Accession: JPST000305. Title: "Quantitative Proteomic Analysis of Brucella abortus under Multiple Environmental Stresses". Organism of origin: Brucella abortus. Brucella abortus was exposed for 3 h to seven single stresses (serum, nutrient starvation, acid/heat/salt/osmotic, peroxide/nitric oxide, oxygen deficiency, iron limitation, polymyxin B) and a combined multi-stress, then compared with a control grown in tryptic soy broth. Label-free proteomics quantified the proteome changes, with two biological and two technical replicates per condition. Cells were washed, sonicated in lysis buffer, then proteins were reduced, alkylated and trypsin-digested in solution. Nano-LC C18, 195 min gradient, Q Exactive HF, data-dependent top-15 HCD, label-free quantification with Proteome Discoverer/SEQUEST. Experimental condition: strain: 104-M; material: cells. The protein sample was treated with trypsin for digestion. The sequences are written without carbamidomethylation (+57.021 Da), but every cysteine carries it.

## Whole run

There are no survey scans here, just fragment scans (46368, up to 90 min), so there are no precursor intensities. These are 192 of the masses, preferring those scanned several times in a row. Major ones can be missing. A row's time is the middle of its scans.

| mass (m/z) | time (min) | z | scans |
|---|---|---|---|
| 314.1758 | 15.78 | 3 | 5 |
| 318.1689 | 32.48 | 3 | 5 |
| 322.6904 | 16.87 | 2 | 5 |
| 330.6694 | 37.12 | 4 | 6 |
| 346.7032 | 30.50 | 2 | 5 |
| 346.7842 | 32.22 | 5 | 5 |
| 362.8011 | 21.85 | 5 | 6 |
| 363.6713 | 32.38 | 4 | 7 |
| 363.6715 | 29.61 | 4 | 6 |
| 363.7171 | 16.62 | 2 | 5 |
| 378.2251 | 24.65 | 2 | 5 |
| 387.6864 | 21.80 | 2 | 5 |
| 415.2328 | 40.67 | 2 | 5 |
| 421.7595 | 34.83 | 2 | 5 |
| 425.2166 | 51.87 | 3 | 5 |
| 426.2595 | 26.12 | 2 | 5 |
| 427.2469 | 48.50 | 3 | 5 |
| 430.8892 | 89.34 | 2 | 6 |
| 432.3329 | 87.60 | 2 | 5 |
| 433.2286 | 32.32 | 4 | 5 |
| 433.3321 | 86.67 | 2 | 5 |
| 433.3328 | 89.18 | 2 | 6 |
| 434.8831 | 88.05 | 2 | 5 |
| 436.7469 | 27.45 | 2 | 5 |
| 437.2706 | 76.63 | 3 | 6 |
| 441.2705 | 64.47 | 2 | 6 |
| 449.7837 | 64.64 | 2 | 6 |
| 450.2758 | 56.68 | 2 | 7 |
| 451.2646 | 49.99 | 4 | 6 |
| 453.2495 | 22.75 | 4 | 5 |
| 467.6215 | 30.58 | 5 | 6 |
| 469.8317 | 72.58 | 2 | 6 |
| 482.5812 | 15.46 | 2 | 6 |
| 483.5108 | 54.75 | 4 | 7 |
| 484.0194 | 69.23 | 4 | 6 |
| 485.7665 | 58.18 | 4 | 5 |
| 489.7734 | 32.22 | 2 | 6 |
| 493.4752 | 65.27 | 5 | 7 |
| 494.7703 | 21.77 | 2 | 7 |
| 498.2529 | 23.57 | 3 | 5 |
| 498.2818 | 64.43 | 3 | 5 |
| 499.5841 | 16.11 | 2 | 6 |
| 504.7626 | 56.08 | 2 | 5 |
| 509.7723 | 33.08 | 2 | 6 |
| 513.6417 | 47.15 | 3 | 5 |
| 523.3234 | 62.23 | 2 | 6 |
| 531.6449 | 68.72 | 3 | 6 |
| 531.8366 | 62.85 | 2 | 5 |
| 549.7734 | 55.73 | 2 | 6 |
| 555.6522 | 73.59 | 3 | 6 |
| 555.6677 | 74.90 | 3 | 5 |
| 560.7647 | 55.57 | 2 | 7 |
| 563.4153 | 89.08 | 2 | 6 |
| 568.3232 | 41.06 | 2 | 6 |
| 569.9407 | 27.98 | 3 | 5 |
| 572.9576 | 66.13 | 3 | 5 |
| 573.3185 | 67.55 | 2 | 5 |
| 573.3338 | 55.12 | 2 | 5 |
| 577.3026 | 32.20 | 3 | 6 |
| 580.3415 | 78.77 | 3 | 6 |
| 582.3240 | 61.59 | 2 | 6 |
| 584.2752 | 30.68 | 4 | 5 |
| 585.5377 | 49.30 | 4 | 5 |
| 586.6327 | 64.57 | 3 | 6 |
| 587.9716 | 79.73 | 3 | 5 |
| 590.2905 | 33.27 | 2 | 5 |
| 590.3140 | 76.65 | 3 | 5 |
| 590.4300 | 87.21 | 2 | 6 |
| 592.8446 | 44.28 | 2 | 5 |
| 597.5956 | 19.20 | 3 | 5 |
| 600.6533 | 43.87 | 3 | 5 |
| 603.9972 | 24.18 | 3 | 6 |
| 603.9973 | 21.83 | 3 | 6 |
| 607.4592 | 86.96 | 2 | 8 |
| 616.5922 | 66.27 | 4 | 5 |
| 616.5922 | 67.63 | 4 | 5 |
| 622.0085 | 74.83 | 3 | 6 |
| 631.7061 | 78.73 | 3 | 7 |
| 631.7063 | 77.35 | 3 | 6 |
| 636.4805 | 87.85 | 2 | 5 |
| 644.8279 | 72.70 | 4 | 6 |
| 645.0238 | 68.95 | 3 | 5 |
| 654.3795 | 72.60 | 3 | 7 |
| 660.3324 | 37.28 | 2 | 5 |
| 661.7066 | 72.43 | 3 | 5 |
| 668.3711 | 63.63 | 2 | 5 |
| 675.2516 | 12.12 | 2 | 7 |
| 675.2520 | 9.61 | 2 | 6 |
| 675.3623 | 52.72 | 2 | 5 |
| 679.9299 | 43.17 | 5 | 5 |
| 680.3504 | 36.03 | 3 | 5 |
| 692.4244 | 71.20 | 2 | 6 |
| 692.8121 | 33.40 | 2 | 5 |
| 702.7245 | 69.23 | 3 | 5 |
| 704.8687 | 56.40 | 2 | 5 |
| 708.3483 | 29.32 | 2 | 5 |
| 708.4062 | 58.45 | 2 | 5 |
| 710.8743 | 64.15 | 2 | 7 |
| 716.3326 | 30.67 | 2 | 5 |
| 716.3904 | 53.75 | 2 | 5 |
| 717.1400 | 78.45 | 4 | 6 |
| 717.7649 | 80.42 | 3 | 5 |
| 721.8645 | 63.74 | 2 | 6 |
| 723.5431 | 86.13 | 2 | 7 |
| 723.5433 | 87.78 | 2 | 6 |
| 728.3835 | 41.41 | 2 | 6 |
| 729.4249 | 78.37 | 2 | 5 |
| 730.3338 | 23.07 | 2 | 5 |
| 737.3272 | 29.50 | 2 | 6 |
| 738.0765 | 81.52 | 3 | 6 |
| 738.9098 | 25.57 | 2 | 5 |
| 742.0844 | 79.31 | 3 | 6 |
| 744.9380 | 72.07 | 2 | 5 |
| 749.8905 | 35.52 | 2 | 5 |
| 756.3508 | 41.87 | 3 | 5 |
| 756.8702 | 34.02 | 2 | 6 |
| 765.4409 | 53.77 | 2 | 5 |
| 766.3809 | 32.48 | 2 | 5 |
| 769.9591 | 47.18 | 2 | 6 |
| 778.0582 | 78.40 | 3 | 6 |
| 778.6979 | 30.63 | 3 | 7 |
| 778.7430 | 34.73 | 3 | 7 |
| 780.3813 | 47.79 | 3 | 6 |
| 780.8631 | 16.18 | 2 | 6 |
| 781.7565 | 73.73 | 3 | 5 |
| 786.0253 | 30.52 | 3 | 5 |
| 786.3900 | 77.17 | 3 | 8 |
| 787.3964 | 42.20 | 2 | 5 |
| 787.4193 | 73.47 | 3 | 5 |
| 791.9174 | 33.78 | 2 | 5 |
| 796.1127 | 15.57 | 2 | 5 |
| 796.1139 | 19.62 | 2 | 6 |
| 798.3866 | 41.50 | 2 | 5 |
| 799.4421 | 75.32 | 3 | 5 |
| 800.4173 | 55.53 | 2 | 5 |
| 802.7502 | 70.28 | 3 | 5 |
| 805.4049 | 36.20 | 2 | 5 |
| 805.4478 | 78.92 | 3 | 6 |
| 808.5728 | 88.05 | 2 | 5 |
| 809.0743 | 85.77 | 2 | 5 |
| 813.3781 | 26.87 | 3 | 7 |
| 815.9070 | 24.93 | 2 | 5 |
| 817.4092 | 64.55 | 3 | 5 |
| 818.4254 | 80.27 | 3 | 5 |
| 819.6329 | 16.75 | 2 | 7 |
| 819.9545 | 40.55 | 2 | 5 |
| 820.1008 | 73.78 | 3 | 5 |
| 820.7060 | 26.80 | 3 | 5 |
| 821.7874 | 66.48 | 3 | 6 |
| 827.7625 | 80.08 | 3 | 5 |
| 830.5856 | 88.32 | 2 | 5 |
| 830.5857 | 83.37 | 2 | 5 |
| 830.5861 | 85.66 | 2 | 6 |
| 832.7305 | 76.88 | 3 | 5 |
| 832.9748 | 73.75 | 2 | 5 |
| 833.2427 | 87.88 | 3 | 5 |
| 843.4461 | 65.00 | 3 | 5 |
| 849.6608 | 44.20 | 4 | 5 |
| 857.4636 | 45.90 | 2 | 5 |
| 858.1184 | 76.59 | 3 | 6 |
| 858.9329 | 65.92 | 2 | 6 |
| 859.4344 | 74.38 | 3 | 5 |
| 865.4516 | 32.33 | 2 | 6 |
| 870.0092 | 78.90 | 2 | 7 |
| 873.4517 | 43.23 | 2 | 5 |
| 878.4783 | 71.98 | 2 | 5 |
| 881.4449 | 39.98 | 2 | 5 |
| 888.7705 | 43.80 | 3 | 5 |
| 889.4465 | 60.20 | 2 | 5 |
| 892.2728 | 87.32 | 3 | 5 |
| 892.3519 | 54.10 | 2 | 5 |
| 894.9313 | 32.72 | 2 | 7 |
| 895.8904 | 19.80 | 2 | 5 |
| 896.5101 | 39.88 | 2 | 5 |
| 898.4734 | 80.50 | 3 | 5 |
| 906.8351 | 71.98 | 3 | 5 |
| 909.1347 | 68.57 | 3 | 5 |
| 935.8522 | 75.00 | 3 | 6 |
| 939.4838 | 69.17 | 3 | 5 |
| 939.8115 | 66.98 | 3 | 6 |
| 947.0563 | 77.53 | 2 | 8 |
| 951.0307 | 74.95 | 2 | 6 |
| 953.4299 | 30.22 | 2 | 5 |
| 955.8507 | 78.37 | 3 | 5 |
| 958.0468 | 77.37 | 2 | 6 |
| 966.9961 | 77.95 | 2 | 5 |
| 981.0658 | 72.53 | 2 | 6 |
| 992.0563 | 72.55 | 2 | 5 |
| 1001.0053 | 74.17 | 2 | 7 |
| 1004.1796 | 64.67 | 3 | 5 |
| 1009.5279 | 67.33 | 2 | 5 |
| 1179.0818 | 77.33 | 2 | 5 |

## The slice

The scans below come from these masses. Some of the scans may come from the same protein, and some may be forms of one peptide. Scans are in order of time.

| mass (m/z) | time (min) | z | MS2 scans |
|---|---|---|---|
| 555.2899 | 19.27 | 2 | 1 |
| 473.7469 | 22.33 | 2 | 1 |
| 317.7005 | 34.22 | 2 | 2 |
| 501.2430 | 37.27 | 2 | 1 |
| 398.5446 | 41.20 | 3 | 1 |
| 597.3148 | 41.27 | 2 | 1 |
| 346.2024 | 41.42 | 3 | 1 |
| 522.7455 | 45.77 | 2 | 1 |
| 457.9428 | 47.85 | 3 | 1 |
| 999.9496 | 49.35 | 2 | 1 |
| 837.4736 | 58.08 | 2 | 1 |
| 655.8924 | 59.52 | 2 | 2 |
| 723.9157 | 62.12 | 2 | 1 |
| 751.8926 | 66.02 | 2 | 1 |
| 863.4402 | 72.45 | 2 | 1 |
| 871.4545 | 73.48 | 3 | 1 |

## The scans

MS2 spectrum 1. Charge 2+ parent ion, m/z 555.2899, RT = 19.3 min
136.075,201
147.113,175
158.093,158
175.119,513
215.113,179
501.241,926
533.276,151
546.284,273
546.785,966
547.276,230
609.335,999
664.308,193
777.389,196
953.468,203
Rank 1: RTQDYITGR [secure, 99%]
Fragment matches:
mz,ion
175.119,y1
609.335,y5
953.468,y8
501.241,b4
664.308,b5
777.389,b6
158.093,y1-17
215.113,y2-17
546.284,p-18(2+)
136.075,Imm-Y

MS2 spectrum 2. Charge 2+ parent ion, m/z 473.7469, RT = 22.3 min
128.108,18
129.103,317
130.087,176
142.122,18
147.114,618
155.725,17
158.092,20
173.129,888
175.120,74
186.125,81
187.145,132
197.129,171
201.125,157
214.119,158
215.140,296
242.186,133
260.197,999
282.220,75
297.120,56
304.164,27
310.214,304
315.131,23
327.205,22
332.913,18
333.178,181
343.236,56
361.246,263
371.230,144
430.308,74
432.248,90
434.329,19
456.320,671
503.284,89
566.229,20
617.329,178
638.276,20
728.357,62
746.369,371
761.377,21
Rank 1: SLENAVGEK [secure, 99%]
Fragment matches:
mz,ion
147.114,y1
333.178,y3
432.248,y4
503.284,y5
617.329,y6
746.369,y7
201.125,b2
129.103,y1-18
130.087,y1-17
728.357,y7-18
173.129,a2
297.120,int ENA-18
315.131,int ENA

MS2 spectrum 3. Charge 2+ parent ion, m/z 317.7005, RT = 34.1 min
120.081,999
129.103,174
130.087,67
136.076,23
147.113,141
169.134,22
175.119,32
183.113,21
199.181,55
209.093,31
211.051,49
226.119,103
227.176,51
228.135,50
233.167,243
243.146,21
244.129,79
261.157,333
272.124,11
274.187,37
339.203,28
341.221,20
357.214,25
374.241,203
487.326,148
Rank 1: unknown

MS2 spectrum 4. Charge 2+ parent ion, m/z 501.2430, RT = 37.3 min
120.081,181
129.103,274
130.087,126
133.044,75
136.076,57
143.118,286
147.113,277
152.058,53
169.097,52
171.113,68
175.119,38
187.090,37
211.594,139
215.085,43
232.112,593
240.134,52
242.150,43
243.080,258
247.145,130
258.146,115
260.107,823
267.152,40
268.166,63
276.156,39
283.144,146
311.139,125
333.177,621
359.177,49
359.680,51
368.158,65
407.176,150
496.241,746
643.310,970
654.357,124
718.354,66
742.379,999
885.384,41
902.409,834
Rank 1: VCVFYGEK [secure, 99%]
Fragment matches:
mz,ion
147.113,y1
276.156,y2
333.177,y3
496.241,y4
643.310,y5
742.379,y6
902.409,y7
260.107,b2
359.177,b3
129.103,y1-18
130.087,y1-17
258.146,y2-18
885.384,y7-17
232.112,a2
247.145,int VF
283.144,int FY-28
311.139,int FY
368.158,int FYG
407.176,int CVF
120.081,Imm-F
133.044,Imm-C(cam)
136.076,Imm-Y

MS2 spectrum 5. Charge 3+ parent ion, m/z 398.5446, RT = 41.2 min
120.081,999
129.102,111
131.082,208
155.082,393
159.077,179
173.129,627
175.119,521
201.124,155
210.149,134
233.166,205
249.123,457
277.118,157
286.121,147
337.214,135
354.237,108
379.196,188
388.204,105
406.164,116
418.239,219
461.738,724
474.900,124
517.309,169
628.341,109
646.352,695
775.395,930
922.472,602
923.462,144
Rank 1: ASLFEEVKDR [secure, 99%]
Fragment matches:
mz,ion
175.119,y1
418.239,y3
517.309,y4
646.352,y5
775.395,y6
388.204,y6(2+)
922.472,y7
461.738,y7(2+)
159.077,b2
628.341,y5-18
379.196,y6-18(2+)
131.082,a2
173.129,int SL-28
201.124,int SL
249.123,int FE-28
277.118,int FE
406.164,int FEE
120.081,Imm-F

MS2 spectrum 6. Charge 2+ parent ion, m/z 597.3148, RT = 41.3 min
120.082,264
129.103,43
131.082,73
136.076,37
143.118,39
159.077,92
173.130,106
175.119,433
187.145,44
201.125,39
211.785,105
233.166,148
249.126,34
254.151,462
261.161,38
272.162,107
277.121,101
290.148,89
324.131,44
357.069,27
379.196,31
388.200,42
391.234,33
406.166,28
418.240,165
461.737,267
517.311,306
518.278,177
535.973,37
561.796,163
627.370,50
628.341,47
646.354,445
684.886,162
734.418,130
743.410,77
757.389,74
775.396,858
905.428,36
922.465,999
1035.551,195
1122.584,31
Same neutral mass as scan 5, in a different charge state and at about the same time. Recurring here: that scan's y1, y3, y4, y5, y6, y6(2+), y7 and y7(2+).
Rank 1: ASLFEEVKDR [secure, 99%]
Fragment matches:
mz,ion
175.119,y1
290.148,y2
418.240,y3
517.311,y4
646.354,y5
775.396,y6
388.200,y6(2+)
922.465,y7
461.737,y7(2+)
1035.551,y8
518.278,y8(2+)
1122.584,y9
561.796,y9(2+)
159.077,b2
272.162,b3
628.341,y5-18
757.389,y6-18
379.196,y6-18(2+)
254.151,b3-18
131.082,a2
173.130,int SL-28
201.125,int SL
233.166,int LF-28
249.126,int FE-28
261.161,int LF
277.121,int FE
120.082,Imm-F

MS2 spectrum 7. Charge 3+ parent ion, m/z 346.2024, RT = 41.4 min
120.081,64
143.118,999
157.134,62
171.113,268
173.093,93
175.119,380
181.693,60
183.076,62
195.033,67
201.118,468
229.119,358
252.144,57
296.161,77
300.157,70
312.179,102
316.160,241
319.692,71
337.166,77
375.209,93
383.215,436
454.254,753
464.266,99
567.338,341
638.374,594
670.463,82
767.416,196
Rank 1: GLVEALAAHR [secure, 99%]
Fragment matches:
mz,ion
175.119,y1
312.179,y2
383.215,y3
454.254,y4
567.338,y5
638.374,y6
319.692,y6(2+)
767.416,y7
171.113,b2
375.209,y7-18(2+)
143.118,a2
229.119,int VE
300.157,int VEA

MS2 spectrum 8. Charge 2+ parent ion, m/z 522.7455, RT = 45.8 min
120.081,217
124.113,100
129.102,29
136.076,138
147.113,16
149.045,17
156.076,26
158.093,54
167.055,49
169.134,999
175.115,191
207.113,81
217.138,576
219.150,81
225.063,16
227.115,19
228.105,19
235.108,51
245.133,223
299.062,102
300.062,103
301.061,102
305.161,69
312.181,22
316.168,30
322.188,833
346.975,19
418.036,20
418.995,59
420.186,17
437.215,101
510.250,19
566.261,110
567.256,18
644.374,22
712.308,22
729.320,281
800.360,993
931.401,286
Rank 1: LMAYEDFR [secure, 99%]
Fragment matches:
mz,ion
322.188,y2
437.215,y3
566.261,y4
729.320,y5
800.360,y6
931.401,y7
245.133,b2
316.168,b3
158.093,y1-17
305.161,y2-17
420.186,y3-17
217.138,a2
207.113,int AY-28
235.108,int AY
120.081,Imm-F
136.076,Imm-Y

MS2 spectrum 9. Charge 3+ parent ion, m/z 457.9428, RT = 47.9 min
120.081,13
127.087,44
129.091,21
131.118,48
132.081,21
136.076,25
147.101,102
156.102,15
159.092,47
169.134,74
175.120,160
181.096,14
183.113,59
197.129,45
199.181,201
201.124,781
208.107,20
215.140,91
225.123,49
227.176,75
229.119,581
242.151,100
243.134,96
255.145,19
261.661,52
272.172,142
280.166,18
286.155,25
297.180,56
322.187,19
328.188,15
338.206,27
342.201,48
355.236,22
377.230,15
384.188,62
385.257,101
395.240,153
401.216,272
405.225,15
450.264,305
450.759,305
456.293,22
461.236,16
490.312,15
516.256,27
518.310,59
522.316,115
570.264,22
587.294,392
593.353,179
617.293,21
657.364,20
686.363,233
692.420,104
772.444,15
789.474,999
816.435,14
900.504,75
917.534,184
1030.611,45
Rank 1: VELIQPVAHLPR [secure, 99%]
Fragment matches:
mz,ion
175.120,y1
272.172,y2
385.257,y3
522.316,y4
261.661,y4(2+)
593.353,y5
297.180,y5(2+)
692.420,y6
789.474,y7
395.240,y7(2+)
917.534,y8
1030.611,y9
229.119,b2
342.201,b3
255.145,y2-17
772.444,y7-17
900.504,y8-17
450.759,y8-17(2+)
201.124,a2
169.134,int PV-28
197.129,int PV
199.181,int LI-28
215.140,int EL-28
225.123,int EL-18
227.176,int LI
242.151,int IQ
243.134,int EL
322.187,int AHL
355.236,int LIQ
405.225,int PVAH
518.310,int PVAHL
Probable second peptide in the scan: DLVWPER (2+, m/z 457.74): b3 328.188, y3 401.216, y4 587.294, y5 686.363

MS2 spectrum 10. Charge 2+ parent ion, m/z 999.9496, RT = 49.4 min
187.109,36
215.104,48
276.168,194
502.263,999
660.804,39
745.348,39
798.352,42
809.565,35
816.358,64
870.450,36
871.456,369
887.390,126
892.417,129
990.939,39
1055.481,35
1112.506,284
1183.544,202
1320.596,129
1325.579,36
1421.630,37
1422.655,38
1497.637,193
Rank 1: DVFSETHAGYFAGDPETR [secure, 99%]
Fragment matches:
mz,ion
276.168,y2
502.263,y4
745.348,y7
892.417,y8
1055.481,y9
1112.506,y10
1183.544,y11
1320.596,y12
660.804,y12(2+)
1421.630,y13
215.104,b2
816.358,b7
887.390,b8
1325.579,b12
1497.637,b14
798.352,b7-18
187.109,a2
990.939,p-18(2+)

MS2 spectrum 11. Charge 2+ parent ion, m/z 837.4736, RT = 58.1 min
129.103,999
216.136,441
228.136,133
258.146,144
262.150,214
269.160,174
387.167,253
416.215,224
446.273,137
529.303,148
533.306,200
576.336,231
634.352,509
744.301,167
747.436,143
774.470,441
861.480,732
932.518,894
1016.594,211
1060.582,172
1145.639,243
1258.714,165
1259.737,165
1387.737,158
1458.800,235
Rank 1: SKAELEEIVVTSLQK [probable, 90%]
Fragment matches:
mz,ion
576.336,y5
774.470,y7
1016.594,y9
1145.639,y10
1258.714,y11
1458.800,y13
216.136,b2
416.215,b4
529.303,b5
129.103,y1-18
258.146,y2-17
269.160,b3-18

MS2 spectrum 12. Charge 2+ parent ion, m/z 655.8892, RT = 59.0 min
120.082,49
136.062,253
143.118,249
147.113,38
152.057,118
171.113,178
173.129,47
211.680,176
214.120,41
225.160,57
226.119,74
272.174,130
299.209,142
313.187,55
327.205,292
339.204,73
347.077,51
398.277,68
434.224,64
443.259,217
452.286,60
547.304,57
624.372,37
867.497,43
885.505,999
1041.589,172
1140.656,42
Rank 1: GIVGVPQLLATDK [secure, 99%]
Fragment matches:
mz,ion
147.113,y1
434.224,y4
547.304,y5
885.505,y8
443.259,y8(2+)
1041.589,y10
1140.656,y11
171.113,b2
327.205,b4
867.497,y8-18
143.118,a2
299.209,a4
226.119,int PQ
339.204,int PQL
452.286,int PQLL
624.372,int PQLLAT

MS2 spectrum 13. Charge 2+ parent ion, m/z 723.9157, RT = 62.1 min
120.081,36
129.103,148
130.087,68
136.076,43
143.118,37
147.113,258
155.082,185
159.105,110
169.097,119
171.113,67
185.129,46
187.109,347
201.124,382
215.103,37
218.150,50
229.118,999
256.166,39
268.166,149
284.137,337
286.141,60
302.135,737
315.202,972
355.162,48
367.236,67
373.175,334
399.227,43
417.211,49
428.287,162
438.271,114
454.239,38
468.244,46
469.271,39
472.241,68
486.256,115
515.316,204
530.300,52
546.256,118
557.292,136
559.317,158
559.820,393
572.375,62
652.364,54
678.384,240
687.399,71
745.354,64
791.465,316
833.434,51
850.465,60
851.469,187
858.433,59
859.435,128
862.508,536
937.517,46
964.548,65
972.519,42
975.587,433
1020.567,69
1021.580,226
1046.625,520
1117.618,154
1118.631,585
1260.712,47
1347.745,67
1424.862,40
Rank 1: VSDVALALYSLPAK [secure, 99%]
Fragment matches:
mz,ion
147.113,y1
218.150,y2
315.202,y3
428.287,y4
515.316,y5
678.384,y6
791.465,y7
862.508,y8
975.587,y9
1046.625,y10
1260.712,y12
1347.745,y13
187.109,b2
302.135,b3
472.241,b5
129.103,y1-18
130.087,y1-17
201.124,y2-17
169.097,b2-18
143.118,int VA-28
171.113,int VA
185.129,int AL
215.103,int DV
256.166,int ALA
286.141,int DVA
373.175,int SDVA
399.227,int DVAL
136.076,Imm-Y

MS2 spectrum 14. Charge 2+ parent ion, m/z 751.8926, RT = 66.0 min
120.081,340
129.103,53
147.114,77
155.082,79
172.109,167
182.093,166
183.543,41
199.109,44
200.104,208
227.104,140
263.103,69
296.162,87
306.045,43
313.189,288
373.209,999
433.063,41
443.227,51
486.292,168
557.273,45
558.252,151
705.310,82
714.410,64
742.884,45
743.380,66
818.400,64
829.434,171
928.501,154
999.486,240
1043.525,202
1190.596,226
Rank 1: QALFDVDLDIPEK [secure, 99%]
Fragment matches:
mz,ion
147.114,y1
373.209,y3
486.292,y4
714.410,y6
829.434,y7
928.501,y8
1043.525,y9
1190.596,y10
200.104,b2
313.189,b3
129.103,y1-18
182.093,b2-18
296.162,b3-17
443.227,b4-17
557.273,b5-18
558.252,b5-17
999.486,b9-18
172.109,a2
742.884,p-18(2+)
743.380,p-17(2+)
199.109,int PE-28
227.104,int PE
263.103,int FD
120.081,Imm-F

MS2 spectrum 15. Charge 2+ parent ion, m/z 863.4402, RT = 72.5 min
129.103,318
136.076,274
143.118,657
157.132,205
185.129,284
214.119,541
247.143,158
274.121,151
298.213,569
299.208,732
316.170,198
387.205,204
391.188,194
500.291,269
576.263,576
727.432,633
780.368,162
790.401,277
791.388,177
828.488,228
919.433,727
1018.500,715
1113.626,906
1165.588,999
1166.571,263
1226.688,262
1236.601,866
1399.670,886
Rank 1: GVGIYAFVETLNADEK [secure, 99%]
Fragment matches:
mz,ion
391.188,y3
576.263,y5
790.401,y7
919.433,y8
1018.500,y9
1165.588,y10
1236.601,y11
1399.670,y12
214.119,b3
129.103,a2
247.143,int FV
136.076,Imm-Y

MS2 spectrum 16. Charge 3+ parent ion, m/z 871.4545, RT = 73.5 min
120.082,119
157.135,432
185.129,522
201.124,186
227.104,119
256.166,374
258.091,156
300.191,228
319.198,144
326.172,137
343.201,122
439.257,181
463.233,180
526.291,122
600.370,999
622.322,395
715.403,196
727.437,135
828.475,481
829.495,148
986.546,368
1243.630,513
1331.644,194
Rank 1: AIAVSPEVILMDEPCSALDPIATAK selected as M+1 [probable, 90%]
Fragment matches:
mz,ion
319.198,y3
600.370,y6
715.403,y7
828.475,y8
986.546,y10
1243.630,y12
622.322,y12(2+)
185.129,b2
256.166,b3
201.124,y2-17
157.135,a2
227.104,int PE
258.091,int PC
326.172,int PEV
439.257,int PEVI

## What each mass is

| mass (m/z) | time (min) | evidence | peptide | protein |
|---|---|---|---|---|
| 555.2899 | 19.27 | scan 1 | RTQDYITGR | pstB |
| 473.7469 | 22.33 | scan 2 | SLENAVGEK | pstB |
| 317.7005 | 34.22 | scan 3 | unknown | - |
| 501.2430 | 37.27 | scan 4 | VCVFYGEK | pstB |
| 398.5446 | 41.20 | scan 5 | ASLFEEVKDR | pstB |
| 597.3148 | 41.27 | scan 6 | ASLFEEVKDR | pstB |
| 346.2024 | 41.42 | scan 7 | GLVEALAAHR | Serine/threonine protein kinase (Q57C97) |
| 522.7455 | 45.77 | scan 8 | LMAYEDFR | Serine/threonine protein kinase (Q57C97) |
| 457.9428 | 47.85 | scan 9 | VELIQPVAHLPR | Serine/threonine protein kinase (Q57C97) |
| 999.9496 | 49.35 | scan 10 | DVFSETHAGYFAGDPETR | Serine/threonine protein kinase (Q57C97) |
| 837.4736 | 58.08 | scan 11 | SKAELEEIVVTSLQK | pstB |
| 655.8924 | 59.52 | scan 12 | GIVGVPQLLATDK | Serine/threonine protein kinase (Q57C97) |
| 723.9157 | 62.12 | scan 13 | VSDVALALYSLPAK | Serine/threonine protein kinase (Q57C97) |
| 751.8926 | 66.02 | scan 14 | QALFDVDLDIPEK | pstB |
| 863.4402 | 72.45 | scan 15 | GVGIYAFVETLNADEK | Serine/threonine protein kinase (Q57C97) |
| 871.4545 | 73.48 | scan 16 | AIAVSPEVILMDEPCSALDPIATAK selected as M+1 | pstB |

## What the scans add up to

- Scans 1, 2, 4, 5, 6, 11, 14 and 16: 7 peptides of Phosphate import ATP-binding protein PstB (pstB, Q57AC2). These scans cover residues 8-16, 31-51, 138-162, 183-207 and 263-271 of its 273 residues.
- Scans 7, 8, 9, 10, 12, 13 and 15: 7 peptides of Serine/threonine protein kinase (BruAb1_1407, Q57C97). These scans cover residues 28-45, 78-90, 168-175, 252-281, 292-303 and 337-346 of its 358 residues.